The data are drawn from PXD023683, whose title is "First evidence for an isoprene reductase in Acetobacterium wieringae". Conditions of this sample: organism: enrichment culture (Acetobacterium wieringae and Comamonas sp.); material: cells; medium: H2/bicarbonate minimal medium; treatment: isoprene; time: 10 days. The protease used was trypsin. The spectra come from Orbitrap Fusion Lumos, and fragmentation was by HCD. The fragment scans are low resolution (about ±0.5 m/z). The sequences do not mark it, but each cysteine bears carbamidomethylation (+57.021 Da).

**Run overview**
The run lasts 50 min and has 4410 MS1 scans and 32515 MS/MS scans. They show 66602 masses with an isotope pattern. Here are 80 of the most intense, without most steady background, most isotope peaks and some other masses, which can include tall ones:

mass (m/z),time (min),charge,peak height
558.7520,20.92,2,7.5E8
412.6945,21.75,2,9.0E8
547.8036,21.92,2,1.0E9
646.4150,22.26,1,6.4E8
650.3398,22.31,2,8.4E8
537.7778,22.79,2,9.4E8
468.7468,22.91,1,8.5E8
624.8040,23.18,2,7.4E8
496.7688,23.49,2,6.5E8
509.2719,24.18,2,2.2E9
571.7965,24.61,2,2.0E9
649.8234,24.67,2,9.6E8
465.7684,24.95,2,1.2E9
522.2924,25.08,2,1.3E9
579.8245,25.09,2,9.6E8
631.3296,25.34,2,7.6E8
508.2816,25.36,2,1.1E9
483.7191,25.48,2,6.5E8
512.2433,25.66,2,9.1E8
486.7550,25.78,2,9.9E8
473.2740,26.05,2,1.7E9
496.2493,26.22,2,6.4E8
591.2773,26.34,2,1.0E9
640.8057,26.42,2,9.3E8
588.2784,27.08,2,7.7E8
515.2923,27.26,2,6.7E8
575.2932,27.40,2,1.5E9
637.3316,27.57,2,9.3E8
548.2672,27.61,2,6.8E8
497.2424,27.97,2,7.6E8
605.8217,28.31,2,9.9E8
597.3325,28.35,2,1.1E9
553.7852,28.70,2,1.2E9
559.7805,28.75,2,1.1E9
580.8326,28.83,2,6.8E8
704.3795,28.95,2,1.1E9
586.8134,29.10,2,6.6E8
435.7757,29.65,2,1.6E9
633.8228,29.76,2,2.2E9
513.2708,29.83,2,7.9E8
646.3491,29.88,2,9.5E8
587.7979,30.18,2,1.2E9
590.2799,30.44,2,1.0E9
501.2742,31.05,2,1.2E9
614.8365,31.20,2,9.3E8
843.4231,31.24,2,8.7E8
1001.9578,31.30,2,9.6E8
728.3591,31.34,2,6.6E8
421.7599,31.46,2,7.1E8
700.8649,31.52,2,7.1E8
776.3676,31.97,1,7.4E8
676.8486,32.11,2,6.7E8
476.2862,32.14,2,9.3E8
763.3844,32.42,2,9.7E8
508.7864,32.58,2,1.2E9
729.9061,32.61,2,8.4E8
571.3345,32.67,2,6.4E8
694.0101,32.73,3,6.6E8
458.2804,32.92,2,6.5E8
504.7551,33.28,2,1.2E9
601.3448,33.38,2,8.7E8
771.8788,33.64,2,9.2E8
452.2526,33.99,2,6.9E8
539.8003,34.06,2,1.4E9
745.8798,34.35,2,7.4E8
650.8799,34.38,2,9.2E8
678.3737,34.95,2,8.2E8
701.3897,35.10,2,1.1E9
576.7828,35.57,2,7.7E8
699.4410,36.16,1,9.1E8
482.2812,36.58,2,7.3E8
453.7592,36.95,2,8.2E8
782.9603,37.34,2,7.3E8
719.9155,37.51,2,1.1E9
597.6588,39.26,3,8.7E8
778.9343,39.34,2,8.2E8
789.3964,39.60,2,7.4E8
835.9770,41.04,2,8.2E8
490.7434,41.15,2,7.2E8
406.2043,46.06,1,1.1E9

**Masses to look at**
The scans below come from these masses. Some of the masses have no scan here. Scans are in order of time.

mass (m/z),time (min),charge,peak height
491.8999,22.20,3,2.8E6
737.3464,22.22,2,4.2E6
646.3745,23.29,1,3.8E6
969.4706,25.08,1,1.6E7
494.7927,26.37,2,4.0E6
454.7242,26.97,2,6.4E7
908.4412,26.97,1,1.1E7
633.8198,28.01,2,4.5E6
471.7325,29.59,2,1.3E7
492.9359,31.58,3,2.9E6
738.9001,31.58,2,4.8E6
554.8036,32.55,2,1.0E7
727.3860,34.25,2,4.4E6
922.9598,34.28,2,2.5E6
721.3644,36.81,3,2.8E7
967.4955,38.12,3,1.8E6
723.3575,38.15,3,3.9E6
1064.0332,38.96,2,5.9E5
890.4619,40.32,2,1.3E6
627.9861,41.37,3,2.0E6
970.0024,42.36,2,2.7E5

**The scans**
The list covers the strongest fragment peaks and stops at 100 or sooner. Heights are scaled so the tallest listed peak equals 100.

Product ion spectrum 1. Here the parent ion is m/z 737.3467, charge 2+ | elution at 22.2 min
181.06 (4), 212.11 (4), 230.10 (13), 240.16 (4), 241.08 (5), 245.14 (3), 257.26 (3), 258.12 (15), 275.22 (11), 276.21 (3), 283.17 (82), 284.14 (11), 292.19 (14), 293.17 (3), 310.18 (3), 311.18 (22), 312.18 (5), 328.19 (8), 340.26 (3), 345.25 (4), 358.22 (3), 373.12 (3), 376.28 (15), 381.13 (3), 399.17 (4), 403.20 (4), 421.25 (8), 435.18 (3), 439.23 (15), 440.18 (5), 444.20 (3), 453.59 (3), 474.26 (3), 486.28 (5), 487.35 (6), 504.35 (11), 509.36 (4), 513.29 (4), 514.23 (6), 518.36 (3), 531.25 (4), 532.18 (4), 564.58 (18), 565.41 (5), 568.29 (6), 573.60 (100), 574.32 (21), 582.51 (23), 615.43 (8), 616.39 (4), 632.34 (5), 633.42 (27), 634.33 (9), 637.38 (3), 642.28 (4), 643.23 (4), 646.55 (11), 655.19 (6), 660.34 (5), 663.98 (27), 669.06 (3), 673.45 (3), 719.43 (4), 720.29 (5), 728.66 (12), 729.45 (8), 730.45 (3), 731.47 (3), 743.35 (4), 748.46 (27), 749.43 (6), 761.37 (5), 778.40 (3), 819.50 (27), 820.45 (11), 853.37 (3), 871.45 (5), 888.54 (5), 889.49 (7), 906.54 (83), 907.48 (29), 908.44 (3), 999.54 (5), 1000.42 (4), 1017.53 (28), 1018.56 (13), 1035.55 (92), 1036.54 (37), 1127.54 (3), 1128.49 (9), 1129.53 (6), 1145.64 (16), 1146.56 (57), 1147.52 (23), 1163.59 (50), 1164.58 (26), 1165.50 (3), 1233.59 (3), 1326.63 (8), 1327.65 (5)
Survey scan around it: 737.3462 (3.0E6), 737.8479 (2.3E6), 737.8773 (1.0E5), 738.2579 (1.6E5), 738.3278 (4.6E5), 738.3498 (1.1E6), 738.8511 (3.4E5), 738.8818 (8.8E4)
Hits:
#1 FYQESADEQTKK (confidence 0.99)
Peak annotations: [(257.26, "y2-H2O"), (275.22, "y2"), (283.17, "a2"), (311.18, "b2"), (376.28, "y3"), (421.25, "b3-H2O"), (439.23, "b3"), (440.18, "b3 isotope"), (487.35, "y4-NH3"), (504.35, "y4"), (568.29, "b4"), (573.60, "y10-H2O^2+"), (582.51, "y10^2+"), (615.43, "y5-H2O"), (633.42, "y5"), (634.33, "y5 isotope"), (637.38, "b5-H2O"), (663.98, "y11^2+"), (728.66, "precursor-H2O^2+"), (748.46, "y6"), (749.43, "y6 isotope"), (819.50, "y7"), (820.45, "y7 isotope"), (888.54, "y8-H2O"), (889.49, "y8-NH3"), (906.54, "y8"), (907.48, "y8 isotope"), (1017.53, "y9-H2O"), (1035.55, "y9"), (1036.54, "y9 isotope"), (1145.64, "y10-H2O"), (1146.56, "y10-NH3"), (1147.52, "y10-NH3 isotope"), (1163.59, "y10"), (1164.58, "y10 isotope"), (1326.63, "y11"), (1327.65, "b11")]

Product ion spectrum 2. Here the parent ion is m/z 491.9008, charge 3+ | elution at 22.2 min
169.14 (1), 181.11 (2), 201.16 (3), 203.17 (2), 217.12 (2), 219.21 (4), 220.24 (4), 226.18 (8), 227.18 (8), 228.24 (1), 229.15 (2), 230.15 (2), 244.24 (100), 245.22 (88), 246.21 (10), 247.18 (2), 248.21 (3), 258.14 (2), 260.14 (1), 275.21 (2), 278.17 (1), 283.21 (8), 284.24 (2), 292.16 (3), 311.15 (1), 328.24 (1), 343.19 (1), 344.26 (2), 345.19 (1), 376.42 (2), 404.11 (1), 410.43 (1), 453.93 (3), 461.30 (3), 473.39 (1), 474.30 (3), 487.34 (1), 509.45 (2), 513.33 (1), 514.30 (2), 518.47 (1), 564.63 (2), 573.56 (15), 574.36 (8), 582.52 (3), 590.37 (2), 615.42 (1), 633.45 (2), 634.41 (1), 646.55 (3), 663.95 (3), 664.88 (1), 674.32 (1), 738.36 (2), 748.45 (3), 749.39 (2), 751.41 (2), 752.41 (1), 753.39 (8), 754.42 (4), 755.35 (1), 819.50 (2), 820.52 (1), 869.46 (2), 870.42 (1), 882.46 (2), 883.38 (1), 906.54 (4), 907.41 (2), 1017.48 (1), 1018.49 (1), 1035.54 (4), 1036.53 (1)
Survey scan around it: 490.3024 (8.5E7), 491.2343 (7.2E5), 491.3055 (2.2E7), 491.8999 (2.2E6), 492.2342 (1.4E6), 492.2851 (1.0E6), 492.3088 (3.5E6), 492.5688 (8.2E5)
The same neutral mass as scan 1, at another charge and at about the same time. Recurring here: that scan's y2, y5, y6, y8, y9, y10^2+ and y11^2+.
Hits:
#1 FYQESADEQTKK (confidence 0.99)
Peak annotations: [(244.24, "y6-H2O^3+"), (275.21, "y2"), (283.21, "a2"), (453.93, "y8^2+"), (573.56, "y10-H2O^2+"), (582.52, "y10^2+"), (633.45, "y5"), (634.41, "y5 isotope"), (663.95, "y11^2+"), (748.45, "y6"), (749.39, "y6 isotope"), (906.54, "y8"), (907.41, "y8 isotope"), (1035.54, "y9"), (1036.53, "y9 isotope")]

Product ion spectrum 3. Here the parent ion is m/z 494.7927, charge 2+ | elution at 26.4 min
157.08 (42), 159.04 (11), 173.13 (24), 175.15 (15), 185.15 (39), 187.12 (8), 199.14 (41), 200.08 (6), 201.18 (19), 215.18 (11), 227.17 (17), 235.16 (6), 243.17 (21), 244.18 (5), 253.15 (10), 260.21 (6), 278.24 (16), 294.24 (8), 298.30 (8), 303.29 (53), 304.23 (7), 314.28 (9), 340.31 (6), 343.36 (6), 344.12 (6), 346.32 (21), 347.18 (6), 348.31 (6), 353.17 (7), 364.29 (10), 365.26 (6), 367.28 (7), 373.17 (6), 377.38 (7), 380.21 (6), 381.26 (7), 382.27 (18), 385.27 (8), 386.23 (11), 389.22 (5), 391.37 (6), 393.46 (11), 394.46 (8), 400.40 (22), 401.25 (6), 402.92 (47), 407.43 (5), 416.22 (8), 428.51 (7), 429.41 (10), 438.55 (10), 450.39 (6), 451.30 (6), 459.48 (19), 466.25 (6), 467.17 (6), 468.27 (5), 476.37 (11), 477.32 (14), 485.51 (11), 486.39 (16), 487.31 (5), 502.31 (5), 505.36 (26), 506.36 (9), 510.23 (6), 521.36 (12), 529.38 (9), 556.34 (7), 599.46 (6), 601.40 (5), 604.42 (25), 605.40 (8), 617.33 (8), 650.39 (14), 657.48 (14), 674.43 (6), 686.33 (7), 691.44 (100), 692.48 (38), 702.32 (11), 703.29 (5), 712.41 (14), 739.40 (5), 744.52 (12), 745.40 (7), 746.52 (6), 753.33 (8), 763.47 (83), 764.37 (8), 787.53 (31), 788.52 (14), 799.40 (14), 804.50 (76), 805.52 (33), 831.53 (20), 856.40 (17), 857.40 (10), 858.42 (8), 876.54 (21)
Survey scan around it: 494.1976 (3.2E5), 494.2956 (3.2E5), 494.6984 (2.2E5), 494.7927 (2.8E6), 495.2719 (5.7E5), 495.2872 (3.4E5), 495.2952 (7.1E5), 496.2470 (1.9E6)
Hits:
#1 ALLSVSDKR (confidence 0.99)
Peak annotations: [(157.08, "a2 or y1-H2O"), (175.15, "y1"), (185.15, "b2"), (253.15, "y4^2+"), (298.30, "b3"), (303.29, "y2"), (346.32, "y6^2+"), (367.28, "b4-H2O"), (385.27, "b4"), (402.92, "y7^2+"), (459.48, "y8^2+"), (505.36, "y4"), (506.36, "y4 isotope"), (604.42, "y5"), (605.40, "y5 isotope"), (674.43, "y6-NH3"), (691.44, "y6"), (692.48, "y6 isotope"), (787.53, "y7-NH3"), (788.52, "y7-NH3 isotope"), (804.50, "y7"), (805.52, "y7 isotope")]

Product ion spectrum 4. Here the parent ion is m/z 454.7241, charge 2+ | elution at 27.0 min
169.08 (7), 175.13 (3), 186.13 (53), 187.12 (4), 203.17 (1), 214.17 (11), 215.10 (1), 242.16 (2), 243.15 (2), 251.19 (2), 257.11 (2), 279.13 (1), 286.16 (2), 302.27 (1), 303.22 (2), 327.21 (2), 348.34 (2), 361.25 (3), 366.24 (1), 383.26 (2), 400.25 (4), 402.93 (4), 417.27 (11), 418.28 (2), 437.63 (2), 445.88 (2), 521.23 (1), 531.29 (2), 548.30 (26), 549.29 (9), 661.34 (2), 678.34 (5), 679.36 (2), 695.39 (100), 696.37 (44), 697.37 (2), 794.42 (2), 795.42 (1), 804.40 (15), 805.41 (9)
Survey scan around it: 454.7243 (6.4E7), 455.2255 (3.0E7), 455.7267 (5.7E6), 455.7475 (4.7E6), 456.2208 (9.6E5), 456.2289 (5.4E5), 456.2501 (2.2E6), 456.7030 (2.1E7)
Hits:
#1 NVFMNQR (confidence 0.99)
Peak annotations: [(175.13, "y1"), (186.13, "a2"), (214.17, "b2"), (286.16, "y2-NH3"), (303.22, "y2"), (361.25, "b3"), (400.25, "y3-NH3"), (417.27, "y3"), (418.28, "y3 isotope"), (445.88, "precursor-H2O^2+"), (548.30, "y4"), (549.29, "y4 isotope"), (678.34, "y5-NH3"), (679.36, "y5-NH3 isotope"), (695.39, "y5"), (696.37, "y5 isotope"), (794.42, "y6"), (795.42, "y6 isotope")]

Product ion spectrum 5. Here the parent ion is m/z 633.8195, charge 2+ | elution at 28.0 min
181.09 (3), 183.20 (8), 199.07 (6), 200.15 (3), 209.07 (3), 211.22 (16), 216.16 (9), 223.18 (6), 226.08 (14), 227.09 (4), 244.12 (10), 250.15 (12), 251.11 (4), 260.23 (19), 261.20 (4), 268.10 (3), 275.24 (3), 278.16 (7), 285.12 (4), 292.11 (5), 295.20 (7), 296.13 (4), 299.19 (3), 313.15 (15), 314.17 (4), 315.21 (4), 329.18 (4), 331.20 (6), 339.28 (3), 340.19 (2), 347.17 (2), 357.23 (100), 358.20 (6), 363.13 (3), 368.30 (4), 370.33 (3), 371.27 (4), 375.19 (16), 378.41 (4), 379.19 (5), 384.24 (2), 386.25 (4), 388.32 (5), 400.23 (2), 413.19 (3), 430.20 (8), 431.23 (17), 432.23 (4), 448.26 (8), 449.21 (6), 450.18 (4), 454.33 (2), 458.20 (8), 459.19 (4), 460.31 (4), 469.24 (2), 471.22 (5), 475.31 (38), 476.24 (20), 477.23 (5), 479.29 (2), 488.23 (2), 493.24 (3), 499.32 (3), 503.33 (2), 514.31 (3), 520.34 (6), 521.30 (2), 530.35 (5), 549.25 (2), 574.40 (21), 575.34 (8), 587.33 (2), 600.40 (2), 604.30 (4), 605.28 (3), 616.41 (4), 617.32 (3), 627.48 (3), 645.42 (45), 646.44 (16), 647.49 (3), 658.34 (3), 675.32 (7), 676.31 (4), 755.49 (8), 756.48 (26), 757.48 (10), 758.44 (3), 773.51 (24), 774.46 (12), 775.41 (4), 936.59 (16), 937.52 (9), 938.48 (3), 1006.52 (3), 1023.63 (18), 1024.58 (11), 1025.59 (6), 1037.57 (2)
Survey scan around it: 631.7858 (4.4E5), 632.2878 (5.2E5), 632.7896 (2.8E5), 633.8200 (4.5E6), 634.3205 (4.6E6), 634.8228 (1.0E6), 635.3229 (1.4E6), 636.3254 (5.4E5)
Hits:
#1 ENSYQAVSQLK (confidence 0.99)
Peak annotations: [(216.16, "a2"), (226.08, "b2-H2O"), (244.12, "b2"), (260.23, "y2"), (313.15, "b3-H2O"), (331.20, "b3"), (371.27, "y3-NH3"), (388.32, "y3"), (475.31, "y4"), (574.40, "y5"), (575.34, "y5 isotope"), (604.30, "b5-H2O"), (627.48, "y6-H2O"), (645.42, "y6"), (646.44, "y6 isotope"), (675.32, "b6-H2O"), (755.49, "y7-H2O"), (756.48, "y7-NH3"), (757.48, "y7-NH3 isotope"), (773.51, "y7"), (774.46, "y7 isotope"), (936.59, "y8"), (937.52, "y8 isotope"), (1006.52, "y9-NH3"), (1023.63, "y9"), (1024.58, "y9 isotope")]

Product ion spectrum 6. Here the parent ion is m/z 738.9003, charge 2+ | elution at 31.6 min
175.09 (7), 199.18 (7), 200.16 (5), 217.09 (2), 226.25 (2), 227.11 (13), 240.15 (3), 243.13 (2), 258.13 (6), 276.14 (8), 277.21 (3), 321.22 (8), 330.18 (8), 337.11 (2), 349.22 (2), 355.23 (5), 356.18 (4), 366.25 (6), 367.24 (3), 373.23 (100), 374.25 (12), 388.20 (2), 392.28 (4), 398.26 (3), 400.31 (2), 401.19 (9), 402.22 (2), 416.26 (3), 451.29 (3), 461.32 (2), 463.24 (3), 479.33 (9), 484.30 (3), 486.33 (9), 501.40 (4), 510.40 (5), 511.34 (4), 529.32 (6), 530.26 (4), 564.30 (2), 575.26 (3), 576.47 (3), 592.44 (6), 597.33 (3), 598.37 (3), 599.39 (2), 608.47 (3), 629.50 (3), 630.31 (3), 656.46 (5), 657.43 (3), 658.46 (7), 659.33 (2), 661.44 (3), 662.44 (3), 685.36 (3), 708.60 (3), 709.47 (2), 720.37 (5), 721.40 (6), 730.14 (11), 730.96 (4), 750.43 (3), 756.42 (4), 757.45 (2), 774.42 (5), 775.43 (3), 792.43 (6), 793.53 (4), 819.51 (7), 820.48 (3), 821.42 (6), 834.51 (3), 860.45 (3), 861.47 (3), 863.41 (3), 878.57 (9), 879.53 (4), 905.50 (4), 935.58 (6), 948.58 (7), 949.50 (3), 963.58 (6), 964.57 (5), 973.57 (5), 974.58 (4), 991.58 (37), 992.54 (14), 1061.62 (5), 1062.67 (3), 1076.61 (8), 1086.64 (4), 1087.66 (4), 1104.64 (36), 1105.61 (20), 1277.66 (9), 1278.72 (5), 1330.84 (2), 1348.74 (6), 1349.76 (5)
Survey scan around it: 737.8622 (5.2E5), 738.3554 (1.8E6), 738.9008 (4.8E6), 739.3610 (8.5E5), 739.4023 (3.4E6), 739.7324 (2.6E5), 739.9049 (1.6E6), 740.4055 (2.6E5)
Hits:
#1 KASELEYGLIPEK (confidence 0.99)
Peak annotations: [(276.14, "y2"), (355.23, "y3-H2O"), (373.23, "y3"), (374.25, "y3 isotope"), (388.20, "a4"), (398.26, "b4-H2O"), (401.19, "y7-H2O^2+"), (416.26, "b4"), (486.33, "y4"), (501.40, "a5"), (529.32, "b5"), (599.39, "y5"), (656.46, "y6"), (657.43, "y6 isotope"), (658.46, "b6"), (659.33, "b6 isotope"), (730.14, "precursor-H2O^2+"), (819.51, "y7"), (820.48, "y7 isotope"), (821.42, "b7"), (860.45, "b8-H2O"), (861.47, "b8-NH3"), (878.57, "b8"), (879.53, "b8 isotope"), (948.58, "y8"), (949.50, "y8 isotope"), (963.58, "a9"), (973.57, "b9-H2O"), (991.58, "b9"), (992.54, "b9 isotope"), (1061.62, "y9"), (1062.67, "y9 isotope"), (1076.61, "a10"), (1086.64, "b10-H2O"), (1104.64, "b10"), (1105.61, "b10 isotope"), (1277.66, "y11"), (1278.72, "y11 isotope"), (1348.74, "y12"), (1349.76, "y12 isotope")]

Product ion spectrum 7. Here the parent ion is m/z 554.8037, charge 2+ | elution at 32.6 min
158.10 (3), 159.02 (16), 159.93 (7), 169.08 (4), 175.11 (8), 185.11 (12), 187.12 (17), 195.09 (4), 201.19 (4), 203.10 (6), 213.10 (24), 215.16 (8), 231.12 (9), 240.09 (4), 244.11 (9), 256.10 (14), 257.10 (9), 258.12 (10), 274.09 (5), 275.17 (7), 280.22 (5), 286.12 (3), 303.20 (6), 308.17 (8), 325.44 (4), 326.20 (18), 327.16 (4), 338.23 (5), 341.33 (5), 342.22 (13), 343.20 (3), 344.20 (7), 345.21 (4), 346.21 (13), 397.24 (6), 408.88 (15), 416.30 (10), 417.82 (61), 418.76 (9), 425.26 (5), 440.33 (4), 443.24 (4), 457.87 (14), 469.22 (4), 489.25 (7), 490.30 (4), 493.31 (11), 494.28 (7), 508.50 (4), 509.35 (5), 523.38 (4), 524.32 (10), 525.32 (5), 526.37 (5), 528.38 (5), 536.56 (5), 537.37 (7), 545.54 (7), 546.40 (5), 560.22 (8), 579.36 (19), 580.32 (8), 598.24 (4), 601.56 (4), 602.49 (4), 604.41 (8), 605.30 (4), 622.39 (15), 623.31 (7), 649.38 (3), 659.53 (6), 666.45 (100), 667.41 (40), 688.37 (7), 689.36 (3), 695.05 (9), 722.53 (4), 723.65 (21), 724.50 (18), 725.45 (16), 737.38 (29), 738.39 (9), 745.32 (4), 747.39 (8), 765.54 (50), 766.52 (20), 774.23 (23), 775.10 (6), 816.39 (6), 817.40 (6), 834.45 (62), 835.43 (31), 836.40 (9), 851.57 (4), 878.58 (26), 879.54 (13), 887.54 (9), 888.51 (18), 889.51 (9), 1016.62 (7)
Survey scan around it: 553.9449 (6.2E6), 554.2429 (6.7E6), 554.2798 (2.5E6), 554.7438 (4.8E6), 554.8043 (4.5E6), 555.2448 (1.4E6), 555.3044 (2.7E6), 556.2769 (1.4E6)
Hits:
#1 ETLVSYIQR (confidence 0.99)
Peak annotations: [(175.11, "y1"), (203.10, "a2"), (213.10, "b2-H2O"), (231.12, "b2"), (303.20, "y2"), (326.20, "b3-H2O"), (344.20, "b3"), (416.30, "y3"), (425.26, "b4-H2O"), (443.24, "b4"), (579.36, "y4"), (580.32, "y4 isotope"), (649.38, "y5-NH3"), (666.45, "y5"), (667.41, "y5 isotope"), (747.39, "y6-H2O"), (765.54, "y6"), (766.52, "y6 isotope"), (878.58, "y7"), (879.54, "y7 isotope")]

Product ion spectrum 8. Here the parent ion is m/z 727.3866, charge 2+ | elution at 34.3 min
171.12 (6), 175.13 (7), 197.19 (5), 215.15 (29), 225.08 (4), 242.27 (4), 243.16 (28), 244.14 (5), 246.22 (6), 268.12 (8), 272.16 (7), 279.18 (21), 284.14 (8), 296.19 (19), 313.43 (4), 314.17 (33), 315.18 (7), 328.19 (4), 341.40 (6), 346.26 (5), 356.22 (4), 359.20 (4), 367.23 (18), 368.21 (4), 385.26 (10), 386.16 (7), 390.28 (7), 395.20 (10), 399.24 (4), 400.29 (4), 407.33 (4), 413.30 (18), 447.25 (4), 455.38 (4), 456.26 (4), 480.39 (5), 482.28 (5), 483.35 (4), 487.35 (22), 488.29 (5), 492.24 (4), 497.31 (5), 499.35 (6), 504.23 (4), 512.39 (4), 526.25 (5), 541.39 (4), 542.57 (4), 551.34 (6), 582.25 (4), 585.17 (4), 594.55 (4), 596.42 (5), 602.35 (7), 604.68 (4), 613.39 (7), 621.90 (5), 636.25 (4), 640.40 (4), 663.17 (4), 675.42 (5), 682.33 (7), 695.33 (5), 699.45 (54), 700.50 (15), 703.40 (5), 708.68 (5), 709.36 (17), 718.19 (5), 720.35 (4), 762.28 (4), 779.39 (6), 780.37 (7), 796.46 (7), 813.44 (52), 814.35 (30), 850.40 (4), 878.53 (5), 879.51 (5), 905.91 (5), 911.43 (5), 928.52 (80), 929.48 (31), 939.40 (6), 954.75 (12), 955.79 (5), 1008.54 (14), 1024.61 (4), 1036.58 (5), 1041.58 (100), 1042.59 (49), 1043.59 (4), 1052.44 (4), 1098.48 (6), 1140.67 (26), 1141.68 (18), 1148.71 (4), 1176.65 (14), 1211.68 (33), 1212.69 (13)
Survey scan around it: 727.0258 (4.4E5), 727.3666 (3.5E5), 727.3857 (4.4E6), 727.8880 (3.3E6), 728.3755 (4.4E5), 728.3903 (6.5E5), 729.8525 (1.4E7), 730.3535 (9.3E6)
Hits:
#1 ELAVLDNPDQLAR (confidence 0.99)
Peak annotations: [(175.13, "y1"), (215.15, "a2"), (225.08, "b2-H2O"), (243.16, "b2"), (246.22, "y2"), (296.19, "b3-H2O"), (314.17, "b3"), (359.20, "y3"), (385.26, "a4"), (395.20, "b4-H2O"), (413.30, "b4"), (487.35, "y4"), (488.29, "y4 isotope"), (602.35, "y5"), (613.39, "a6"), (699.45, "y6"), (700.50, "y6 isotope"), (796.46, "y7-NH3"), (813.44, "y7"), (814.35, "y7 isotope"), (911.43, "y8-NH3"), (928.52, "y8"), (929.48, "y8 isotope"), (1041.58, "y9"), (1042.59, "y9 isotope"), (1140.67, "y10"), (1141.68, "y10 isotope"), (1211.68, "y11"), (1212.69, "y11 isotope")]

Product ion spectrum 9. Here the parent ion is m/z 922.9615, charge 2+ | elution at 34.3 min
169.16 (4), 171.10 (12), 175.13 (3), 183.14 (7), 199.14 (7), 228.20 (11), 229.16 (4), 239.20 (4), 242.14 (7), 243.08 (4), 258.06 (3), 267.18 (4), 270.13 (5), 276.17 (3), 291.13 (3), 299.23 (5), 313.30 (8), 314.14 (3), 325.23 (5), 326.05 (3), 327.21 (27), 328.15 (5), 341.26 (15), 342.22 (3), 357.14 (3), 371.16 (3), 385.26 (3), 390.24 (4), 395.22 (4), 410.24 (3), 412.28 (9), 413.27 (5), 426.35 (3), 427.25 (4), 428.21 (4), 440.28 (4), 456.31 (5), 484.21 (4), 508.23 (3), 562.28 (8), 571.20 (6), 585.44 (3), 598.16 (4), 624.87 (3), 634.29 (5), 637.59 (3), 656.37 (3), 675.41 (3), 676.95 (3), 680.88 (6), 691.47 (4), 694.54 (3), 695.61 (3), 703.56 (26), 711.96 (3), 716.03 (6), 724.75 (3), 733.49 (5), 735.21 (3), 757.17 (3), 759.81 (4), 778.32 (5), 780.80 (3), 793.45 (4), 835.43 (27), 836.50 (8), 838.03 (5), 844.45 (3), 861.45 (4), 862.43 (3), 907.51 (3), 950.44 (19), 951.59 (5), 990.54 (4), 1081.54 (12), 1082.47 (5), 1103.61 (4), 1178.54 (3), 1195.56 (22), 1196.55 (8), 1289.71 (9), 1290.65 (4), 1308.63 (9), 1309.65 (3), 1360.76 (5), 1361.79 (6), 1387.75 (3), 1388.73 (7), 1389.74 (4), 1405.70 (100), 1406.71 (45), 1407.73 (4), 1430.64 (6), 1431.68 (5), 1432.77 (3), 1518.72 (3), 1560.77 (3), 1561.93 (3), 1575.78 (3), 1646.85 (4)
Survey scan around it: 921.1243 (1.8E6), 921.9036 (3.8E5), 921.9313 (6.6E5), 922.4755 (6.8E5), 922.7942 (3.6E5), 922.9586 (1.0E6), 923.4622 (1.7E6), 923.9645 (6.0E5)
Hits:
#1 VVAGLPLNMDGSESAQTR (confidence 0.99)
Peak annotations: [(171.10, "a2"), (175.13, "y1"), (199.14, "b2"), (242.14, "a3"), (270.13, "b3"), (276.17, "y2"), (299.23, "a4"), (327.21, "b4"), (412.28, "a5"), (440.28, "b5"), (562.28, "y5"), (691.47, "y6"), (703.56, "y13^2+"), (778.32, "y7"), (835.43, "y8"), (836.50, "y8 isotope"), (950.44, "y9"), (951.59, "y9 isotope"), (1081.54, "y10"), (1082.47, "y10 isotope"), (1178.54, "y11-NH3"), (1195.56, "y11"), (1196.55, "y11 isotope"), (1308.63, "y12"), (1309.65, "y12 isotope"), (1387.75, "y13-H2O"), (1388.73, "y13-NH3"), (1389.74, "y13-NH3 isotope"), (1405.70, "y13"), (1406.71, "y13 isotope"), (1518.72, "y14"), (1575.78, "y15"), (1646.85, "y16")]

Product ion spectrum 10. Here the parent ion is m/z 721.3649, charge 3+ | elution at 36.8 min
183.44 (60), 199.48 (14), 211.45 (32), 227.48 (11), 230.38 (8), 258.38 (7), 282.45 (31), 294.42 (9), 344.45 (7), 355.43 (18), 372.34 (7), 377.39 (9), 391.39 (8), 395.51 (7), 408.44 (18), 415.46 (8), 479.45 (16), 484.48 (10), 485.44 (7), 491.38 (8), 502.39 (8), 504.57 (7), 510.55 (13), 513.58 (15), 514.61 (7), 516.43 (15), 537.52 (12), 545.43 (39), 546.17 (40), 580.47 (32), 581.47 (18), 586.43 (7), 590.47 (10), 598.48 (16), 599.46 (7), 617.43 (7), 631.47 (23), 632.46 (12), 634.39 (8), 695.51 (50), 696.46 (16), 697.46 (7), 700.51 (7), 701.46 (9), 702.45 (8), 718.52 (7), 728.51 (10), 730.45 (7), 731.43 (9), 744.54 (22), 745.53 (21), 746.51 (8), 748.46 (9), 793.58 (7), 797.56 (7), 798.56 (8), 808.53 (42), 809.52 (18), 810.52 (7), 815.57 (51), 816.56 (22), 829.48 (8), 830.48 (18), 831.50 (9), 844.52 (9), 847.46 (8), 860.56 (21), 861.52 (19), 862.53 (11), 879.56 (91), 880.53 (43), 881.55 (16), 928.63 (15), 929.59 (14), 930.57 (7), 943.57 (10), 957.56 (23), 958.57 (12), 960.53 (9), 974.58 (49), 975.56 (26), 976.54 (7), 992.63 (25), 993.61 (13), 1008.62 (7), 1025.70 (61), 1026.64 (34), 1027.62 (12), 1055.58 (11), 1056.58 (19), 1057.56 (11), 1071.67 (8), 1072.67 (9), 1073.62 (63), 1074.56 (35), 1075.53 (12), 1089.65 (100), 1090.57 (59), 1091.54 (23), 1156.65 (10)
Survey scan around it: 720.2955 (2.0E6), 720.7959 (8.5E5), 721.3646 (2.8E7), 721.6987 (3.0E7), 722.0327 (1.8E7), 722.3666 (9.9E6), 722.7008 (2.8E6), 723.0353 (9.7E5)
Hits:
#1 ILQENFDNVPIALDTANM(ox)K (confidence 0.50)
#2 LLQENFDNVPIALDTANM(ox)K (confidence 0.50)
Peak annotations for the leading candidate: [(355.43, "b3"), (408.44, "y3"), (479.45, "y4"), (484.48, "b4"), (537.52, "b9^2+"), (545.43, "y10^2+"), (580.47, "y5"), (598.48, "b5"), (599.46, "b5 isotope"), (695.51, "y6"), (696.46, "y6 isotope"), (700.51, "y13-H2O^2+"), (728.51, "b6-NH3"), (808.53, "y7"), (809.52, "y7 isotope"), (860.56, "b7"), (879.56, "y8"), (880.53, "y8 isotope"), (957.56, "b8-NH3"), (958.57, "b8-NH3 isotope"), (974.58, "b8"), (975.56, "b8 isotope"), (992.63, "y9"), (993.61, "y9 isotope"), (1008.62, "b18^2+"), (1055.58, "b9-H2O"), (1071.67, "y10-H2O"), (1072.67, "y10-NH3"), (1073.62, "b9"), (1074.56, "b9 isotope"), (1089.65, "y10"), (1090.57, "y10 isotope")]

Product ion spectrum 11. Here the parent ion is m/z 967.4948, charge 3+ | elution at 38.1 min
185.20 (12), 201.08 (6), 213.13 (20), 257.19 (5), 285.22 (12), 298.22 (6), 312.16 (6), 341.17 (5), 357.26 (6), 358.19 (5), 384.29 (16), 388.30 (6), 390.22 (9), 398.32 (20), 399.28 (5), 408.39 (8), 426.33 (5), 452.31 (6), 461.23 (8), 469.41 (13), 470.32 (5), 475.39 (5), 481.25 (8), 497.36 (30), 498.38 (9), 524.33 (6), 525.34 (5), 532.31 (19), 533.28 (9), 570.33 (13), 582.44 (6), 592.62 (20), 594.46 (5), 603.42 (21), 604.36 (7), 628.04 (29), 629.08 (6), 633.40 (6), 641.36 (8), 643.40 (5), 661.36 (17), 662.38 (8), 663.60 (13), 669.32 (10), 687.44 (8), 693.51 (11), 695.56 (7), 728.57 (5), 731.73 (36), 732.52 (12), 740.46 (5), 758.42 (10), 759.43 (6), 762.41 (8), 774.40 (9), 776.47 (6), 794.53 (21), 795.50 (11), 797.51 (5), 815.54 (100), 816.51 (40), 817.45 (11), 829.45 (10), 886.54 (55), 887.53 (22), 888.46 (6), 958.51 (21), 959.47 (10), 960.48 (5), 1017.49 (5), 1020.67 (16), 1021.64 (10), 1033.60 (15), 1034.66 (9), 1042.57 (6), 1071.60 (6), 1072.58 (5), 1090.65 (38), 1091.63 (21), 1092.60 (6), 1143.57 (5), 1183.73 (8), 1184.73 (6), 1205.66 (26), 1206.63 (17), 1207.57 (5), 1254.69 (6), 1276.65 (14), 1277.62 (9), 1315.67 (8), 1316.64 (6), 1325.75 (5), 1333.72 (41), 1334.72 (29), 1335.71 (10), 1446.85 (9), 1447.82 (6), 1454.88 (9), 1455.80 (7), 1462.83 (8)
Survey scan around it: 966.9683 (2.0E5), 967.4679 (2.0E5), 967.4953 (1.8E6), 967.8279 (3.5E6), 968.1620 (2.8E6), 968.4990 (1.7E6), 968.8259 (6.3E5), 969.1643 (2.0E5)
Hits:
#1 VIVGGAPVTPEYAAEIGADGFAPDAGSAAVK (confidence 0.99)
Peak annotations: [(185.20, "a2"), (213.13, "b2"), (312.16, "b3"), (388.30, "y4"), (408.39, "y9^2+ or b5-H2O"), (426.33, "b5"), (469.41, "a6"), (475.39, "y5"), (497.36, "b6"), (498.38, "b6 isotope"), (532.31, "y6"), (533.28, "y6 isotope"), (594.46, "b7"), (603.42, "y7"), (604.36, "y7 isotope"), (663.60, "b14^2+"), (693.51, "b8"), (794.53, "b9"), (795.50, "b9 isotope"), (797.51, "y9-H2O"), (815.54, "y9"), (816.51, "y9 isotope"), (886.54, "y10"), (887.53, "y10 isotope"), (1020.67, "b11"), (1021.64, "b11 isotope"), (1033.60, "y11"), (1034.66, "y11 isotope"), (1090.65, "y12"), (1091.63, "y12 isotope"), (1183.73, "b12"), (1184.73, "b12 isotope"), (1205.66, "y13"), (1206.63, "y13 isotope"), (1254.69, "b13"), (1276.65, "y14"), (1277.62, "y14 isotope"), (1315.67, "y15-H2O"), (1325.75, "b14"), (1333.72, "y15"), (1334.72, "y15 isotope"), (1446.85, "y16"), (1447.82, "y16 isotope"), (1454.88, "b15"), (1455.80, "b15 isotope")]

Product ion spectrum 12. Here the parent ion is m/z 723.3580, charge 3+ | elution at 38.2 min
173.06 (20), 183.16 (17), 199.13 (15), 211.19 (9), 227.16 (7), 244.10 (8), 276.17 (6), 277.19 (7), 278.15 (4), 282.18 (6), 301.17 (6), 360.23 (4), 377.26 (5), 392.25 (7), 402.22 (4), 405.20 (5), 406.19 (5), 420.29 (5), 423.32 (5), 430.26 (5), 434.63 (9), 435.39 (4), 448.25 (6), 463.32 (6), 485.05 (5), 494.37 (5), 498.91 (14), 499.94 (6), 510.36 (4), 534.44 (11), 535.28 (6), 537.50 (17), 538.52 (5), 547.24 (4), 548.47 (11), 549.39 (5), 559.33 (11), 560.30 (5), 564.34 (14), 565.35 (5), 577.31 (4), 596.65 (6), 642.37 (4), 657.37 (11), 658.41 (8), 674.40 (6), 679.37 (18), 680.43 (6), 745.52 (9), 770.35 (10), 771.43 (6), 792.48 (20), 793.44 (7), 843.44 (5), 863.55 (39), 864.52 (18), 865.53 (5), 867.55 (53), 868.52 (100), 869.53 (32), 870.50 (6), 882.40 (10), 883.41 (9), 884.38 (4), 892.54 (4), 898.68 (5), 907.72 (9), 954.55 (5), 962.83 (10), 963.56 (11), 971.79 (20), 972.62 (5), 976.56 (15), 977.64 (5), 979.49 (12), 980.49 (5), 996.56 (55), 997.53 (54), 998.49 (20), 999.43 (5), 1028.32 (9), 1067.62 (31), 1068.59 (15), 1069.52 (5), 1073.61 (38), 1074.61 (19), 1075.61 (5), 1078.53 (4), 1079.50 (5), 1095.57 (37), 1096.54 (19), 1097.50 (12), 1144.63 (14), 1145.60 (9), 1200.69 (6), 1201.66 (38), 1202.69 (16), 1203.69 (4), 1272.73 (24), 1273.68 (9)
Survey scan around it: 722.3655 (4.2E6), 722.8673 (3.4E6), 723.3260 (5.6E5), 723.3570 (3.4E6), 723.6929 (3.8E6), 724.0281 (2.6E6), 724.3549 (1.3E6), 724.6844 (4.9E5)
Hits:
#1 ILQENFDNVPIALDTANMK with a sodium ion in place of a proton (+21.982 Da) (unlocalised) (confidence 0.45)
#2 LLQENFDNVPIALDTANMK with a sodium ion in place of a proton (+21.982 Da) (unlocalised) (confidence 0.45)
Peak annotations for the leading candidate: [(227.16, "b2"), (392.25, "y3"), (463.32, "y4"), (498.91, "b8^2+"), (537.50, "y10^2+"), (548.47, "b9^2+"), (564.34, "y5"), (565.35, "y5 isotope"), (679.37, "y6"), (680.43, "y6 isotope"), (745.52, "b6 or b13^2+"), (792.48, "y7"), (793.44, "y7 isotope"), (863.55, "y8"), (864.52, "y8 isotope"), (882.40, "b7"), (907.72, "y16^2+"), (971.79, "y17^2+"), (976.56, "y9"), (977.64, "y9 isotope"), (979.49, "b8-NH3"), (980.49, "b8-NH3 isotope"), (996.56, "b8"), (1028.32, "y18^2+"), (1073.61, "y10"), (1074.61, "y10 isotope"), (1078.53, "b9-NH3"), (1095.57, "b9"), (1096.54, "b9 isotope")]

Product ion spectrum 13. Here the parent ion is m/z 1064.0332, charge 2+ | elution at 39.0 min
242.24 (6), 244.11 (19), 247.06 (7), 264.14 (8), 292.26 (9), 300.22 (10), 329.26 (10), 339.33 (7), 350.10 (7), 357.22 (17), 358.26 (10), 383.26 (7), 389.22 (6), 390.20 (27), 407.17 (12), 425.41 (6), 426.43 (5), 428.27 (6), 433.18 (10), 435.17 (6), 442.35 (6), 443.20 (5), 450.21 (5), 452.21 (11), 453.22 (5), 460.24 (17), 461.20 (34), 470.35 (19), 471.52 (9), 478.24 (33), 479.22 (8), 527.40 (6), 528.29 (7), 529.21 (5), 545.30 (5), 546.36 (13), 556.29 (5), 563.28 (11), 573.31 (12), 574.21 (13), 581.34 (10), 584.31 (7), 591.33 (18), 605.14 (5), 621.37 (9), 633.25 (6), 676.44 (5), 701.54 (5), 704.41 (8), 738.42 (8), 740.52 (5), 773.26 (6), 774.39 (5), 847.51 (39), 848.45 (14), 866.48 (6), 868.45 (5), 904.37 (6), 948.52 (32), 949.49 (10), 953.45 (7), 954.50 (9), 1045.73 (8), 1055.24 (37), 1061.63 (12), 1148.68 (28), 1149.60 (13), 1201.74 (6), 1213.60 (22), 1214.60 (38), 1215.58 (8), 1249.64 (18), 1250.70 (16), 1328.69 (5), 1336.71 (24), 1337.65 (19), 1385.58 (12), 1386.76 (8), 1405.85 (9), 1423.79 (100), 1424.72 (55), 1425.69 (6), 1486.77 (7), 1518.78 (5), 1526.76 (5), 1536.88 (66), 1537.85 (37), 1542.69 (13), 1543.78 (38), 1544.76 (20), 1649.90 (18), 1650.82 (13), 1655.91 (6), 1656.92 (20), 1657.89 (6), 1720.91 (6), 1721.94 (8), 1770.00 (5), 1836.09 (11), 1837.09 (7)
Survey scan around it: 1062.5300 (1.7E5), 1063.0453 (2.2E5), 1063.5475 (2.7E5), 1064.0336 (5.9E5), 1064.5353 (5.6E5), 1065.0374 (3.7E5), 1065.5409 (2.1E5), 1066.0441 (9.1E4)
Hits:
#1 QYDAIISSTSITPERLEGF (confidence 0.99)
Peak annotations: [(264.14, "a2"), (292.26, "b2"), (389.22, "b3-H2O"), (390.20, "b3-NH3"), (407.17, "b3"), (450.21, "a4"), (460.24, "b4-H2O"), (461.20, "b4-NH3"), (478.24, "b4"), (479.22, "b4 isotope"), (563.28, "a5"), (573.31, "b5-H2O"), (574.21, "b5-NH3"), (591.33, "b5"), (621.37, "y5"), (676.44, "a6"), (704.41, "b6"), (847.51, "y7"), (848.45, "y7 isotope"), (948.52, "y8"), (949.49, "y8 isotope"), (1055.24, "precursor-H2O^2+"), (1061.63, "y9"), (1148.68, "y10"), (1149.60, "y10 isotope"), (1249.64, "y11"), (1250.70, "y11 isotope"), (1336.71, "y12"), (1337.65, "y12 isotope"), (1423.79, "y13"), (1424.72, "y13 isotope"), (1518.78, "y14-H2O"), (1536.88, "y14"), (1537.85, "y14 isotope"), (1649.90, "y15"), (1650.82, "y15 isotope"), (1720.91, "y16"), (1836.09, "y17"), (1837.09, "y17 isotope")]

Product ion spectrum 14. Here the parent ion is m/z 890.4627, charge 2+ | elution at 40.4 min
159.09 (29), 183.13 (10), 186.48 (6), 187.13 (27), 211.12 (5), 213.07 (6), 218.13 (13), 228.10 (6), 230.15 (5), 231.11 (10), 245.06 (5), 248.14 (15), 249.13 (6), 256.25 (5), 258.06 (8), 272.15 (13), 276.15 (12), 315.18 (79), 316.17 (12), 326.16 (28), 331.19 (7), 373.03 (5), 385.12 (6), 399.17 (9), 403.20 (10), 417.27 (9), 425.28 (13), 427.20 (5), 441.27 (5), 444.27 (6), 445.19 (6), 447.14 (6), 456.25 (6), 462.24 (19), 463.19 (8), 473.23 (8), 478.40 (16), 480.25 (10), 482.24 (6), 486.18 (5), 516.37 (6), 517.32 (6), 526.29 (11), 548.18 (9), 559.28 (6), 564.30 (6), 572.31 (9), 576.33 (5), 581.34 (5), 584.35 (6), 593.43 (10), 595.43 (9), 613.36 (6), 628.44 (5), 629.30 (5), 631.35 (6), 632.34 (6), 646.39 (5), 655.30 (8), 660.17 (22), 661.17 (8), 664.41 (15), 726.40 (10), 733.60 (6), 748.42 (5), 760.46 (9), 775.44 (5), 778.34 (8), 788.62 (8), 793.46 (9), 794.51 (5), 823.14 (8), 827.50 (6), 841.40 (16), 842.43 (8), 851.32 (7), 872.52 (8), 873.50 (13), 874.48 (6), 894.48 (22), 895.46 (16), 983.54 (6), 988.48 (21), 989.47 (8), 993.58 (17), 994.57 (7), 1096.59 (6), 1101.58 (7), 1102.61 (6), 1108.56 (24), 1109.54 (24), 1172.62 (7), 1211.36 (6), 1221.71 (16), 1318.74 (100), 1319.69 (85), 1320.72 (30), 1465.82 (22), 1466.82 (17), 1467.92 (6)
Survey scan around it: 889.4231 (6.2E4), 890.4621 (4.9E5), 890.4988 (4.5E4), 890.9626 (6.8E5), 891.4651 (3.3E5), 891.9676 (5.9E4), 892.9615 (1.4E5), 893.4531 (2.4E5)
Hits:
#1 SVQFPIDVTEADFIAK (confidence 0.99)
Peak annotations: [(159.09, "a2"), (187.13, "b2"), (218.13, "y2"), (315.18, "b3"), (331.19, "y3"), (444.27, "b4-H2O"), (462.24, "b4"), (478.40, "y4"), (559.28, "b5"), (576.33, "y5-NH3"), (593.43, "y5"), (646.39, "y6-H2O"), (655.30, "b6-NH3"), (660.17, "y12^2+"), (664.41, "y6"), (733.60, "y13^2+"), (775.44, "y7-H2O"), (788.62, "y14-H2O^2+"), (793.46, "y7"), (794.51, "y7 isotope"), (894.48, "y8"), (895.46, "y8 isotope"), (993.58, "y9"), (994.57, "y9 isotope"), (1108.56, "y10"), (1221.71, "y11"), (1318.74, "y12"), (1319.69, "y12 isotope"), (1465.82, "y13"), (1466.82, "y13 isotope")]

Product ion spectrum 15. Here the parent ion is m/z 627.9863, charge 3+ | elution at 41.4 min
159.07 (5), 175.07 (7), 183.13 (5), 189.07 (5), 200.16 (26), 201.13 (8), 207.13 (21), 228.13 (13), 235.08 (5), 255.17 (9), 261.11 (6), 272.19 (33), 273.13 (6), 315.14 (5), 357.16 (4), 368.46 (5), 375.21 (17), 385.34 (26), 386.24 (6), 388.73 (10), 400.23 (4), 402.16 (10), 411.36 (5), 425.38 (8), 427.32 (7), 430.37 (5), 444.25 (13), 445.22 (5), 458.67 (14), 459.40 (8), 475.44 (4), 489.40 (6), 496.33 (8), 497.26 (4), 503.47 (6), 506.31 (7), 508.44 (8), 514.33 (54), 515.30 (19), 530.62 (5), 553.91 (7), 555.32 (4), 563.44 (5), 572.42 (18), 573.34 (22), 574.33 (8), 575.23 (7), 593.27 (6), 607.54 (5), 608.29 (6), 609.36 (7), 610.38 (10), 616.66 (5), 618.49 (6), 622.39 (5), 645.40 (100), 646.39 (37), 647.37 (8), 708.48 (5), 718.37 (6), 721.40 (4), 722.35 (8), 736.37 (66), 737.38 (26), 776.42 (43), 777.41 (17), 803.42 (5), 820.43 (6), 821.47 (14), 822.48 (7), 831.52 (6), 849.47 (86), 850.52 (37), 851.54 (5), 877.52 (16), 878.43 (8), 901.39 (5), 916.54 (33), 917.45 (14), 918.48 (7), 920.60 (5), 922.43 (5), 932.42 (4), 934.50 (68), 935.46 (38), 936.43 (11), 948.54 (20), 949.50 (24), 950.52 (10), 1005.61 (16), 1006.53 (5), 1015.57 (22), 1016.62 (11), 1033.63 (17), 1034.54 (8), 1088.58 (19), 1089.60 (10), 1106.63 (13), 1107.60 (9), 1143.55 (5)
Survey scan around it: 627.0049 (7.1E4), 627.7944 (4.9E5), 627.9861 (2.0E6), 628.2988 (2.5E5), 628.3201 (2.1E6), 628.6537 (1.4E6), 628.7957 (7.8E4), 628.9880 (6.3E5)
Hits:
#1 KSDIEYLVGTMMEIPR (confidence 0.99)
Peak annotations: [(175.07, "y1"), (255.17, "y2-NH3"), (272.19, "y2"), (385.34, "y3"), (386.24, "y3 isotope"), (388.73, "y6^2+"), (425.38, "b7^2+"), (444.25, "b4"), (445.22, "b4 isotope"), (496.33, "y4-H2O"), (503.47, "b9^2+"), (514.33, "y4"), (515.30, "y4 isotope"), (553.91, "b10^2+"), (555.32, "b5-H2O"), (573.34, "b5"), (574.33, "b5 isotope"), (610.38, "b11-H2O^2+"), (645.40, "y5"), (646.39, "y5 isotope"), (718.37, "b6-H2O"), (736.37, "b6"), (737.38, "b6 isotope"), (776.42, "y6"), (777.41, "y6 isotope"), (821.47, "a7"), (831.52, "b7-H2O"), (849.47, "b7"), (850.52, "b7 isotope"), (877.52, "y7 or y15^2+"), (934.50, "y8"), (935.46, "y8 isotope"), (948.54, "b8"), (1005.61, "b9"), (1006.53, "b9 isotope"), (1015.57, "y9-H2O"), (1016.62, "y9-H2O isotope"), (1033.63, "y9"), (1034.54, "y9 isotope"), (1088.58, "b10-H2O"), (1089.60, "b10-H2O isotope"), (1106.63, "b10"), (1107.60, "b10 isotope")]

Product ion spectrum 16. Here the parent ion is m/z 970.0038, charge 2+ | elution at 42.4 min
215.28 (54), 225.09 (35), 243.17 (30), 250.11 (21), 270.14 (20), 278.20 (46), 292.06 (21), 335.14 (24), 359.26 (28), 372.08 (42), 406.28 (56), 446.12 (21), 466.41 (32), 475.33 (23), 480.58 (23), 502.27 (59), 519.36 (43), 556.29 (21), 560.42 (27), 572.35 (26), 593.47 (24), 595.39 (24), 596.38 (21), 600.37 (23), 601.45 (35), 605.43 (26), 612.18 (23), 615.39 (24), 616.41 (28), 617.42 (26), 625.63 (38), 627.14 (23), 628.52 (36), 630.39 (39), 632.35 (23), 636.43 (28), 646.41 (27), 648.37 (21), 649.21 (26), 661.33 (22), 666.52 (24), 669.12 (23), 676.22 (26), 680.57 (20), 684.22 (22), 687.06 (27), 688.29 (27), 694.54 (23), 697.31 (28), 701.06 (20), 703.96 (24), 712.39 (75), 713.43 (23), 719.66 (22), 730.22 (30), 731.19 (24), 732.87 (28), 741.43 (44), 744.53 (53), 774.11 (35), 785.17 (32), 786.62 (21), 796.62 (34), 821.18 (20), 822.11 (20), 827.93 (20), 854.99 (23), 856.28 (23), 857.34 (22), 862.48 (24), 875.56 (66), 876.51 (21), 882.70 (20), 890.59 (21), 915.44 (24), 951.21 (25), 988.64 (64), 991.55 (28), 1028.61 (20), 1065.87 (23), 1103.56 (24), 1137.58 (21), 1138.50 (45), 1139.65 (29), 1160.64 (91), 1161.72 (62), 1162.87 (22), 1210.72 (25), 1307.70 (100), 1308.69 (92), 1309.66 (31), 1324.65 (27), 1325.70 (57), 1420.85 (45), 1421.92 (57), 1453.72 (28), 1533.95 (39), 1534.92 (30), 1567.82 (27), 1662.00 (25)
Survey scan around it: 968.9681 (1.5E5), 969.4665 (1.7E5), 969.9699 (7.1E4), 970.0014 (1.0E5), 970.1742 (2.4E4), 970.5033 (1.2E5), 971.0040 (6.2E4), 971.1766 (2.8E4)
Hits:
#1 NYGALIFGDIYPLPTER (confidence 0.99)
Peak annotations: [(250.11, "a2"), (278.20, "b2"), (335.14, "b3"), (406.28, "b4"), (502.27, "y4 or b5-NH3"), (519.36, "b5"), (615.39, "y5 or b6-NH3"), (632.35, "b6"), (712.39, "y6"), (713.43, "y6 isotope"), (875.56, "y7"), (876.51, "y7 isotope"), (988.64, "y8"), (1103.56, "y9"), (1160.64, "y10"), (1161.72, "y10 isotope"), (1210.72, "b11-NH3"), (1307.70, "y11"), (1308.69, "y11 isotope"), (1324.65, "b12"), (1420.85, "y12"), (1533.95, "y13"), (1662.00, "y15")]

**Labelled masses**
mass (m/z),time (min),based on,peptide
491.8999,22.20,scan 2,FYQESADEQTKK
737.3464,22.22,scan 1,FYQESADEQTKK
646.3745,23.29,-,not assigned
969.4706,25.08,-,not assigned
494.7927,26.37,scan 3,ALLSVSDKR
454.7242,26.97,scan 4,NVFMNQR
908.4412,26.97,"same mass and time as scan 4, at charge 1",NVFMNQR
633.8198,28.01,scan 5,ENSYQAVSQLK
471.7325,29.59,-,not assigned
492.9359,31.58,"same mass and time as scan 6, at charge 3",KASELEYGLIPEK
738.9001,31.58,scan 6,KASELEYGLIPEK
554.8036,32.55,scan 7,ETLVSYIQR
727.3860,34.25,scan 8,ELAVLDNPDQLAR
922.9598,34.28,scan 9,VVAGLPLNMDGSESAQTR
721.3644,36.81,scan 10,ILQENFDNVPIALDTANM(ox)K (I or L uncertain)
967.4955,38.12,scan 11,VIVGGAPVTPEYAAEIGADGFAPDAGSAAVK
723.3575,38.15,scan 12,"ILQENFDNVPIALDTANMK plus a sodium ion in place of a proton (+21.982 Da), site not determined (I or L uncertain)"
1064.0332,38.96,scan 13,QYDAIISSTSITPERLEGF
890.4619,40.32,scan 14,SVQFPIDVTEADFIAK
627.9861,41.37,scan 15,KSDIEYLVGTMMEIPR
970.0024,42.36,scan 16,NYGALIFGDIYPLPTER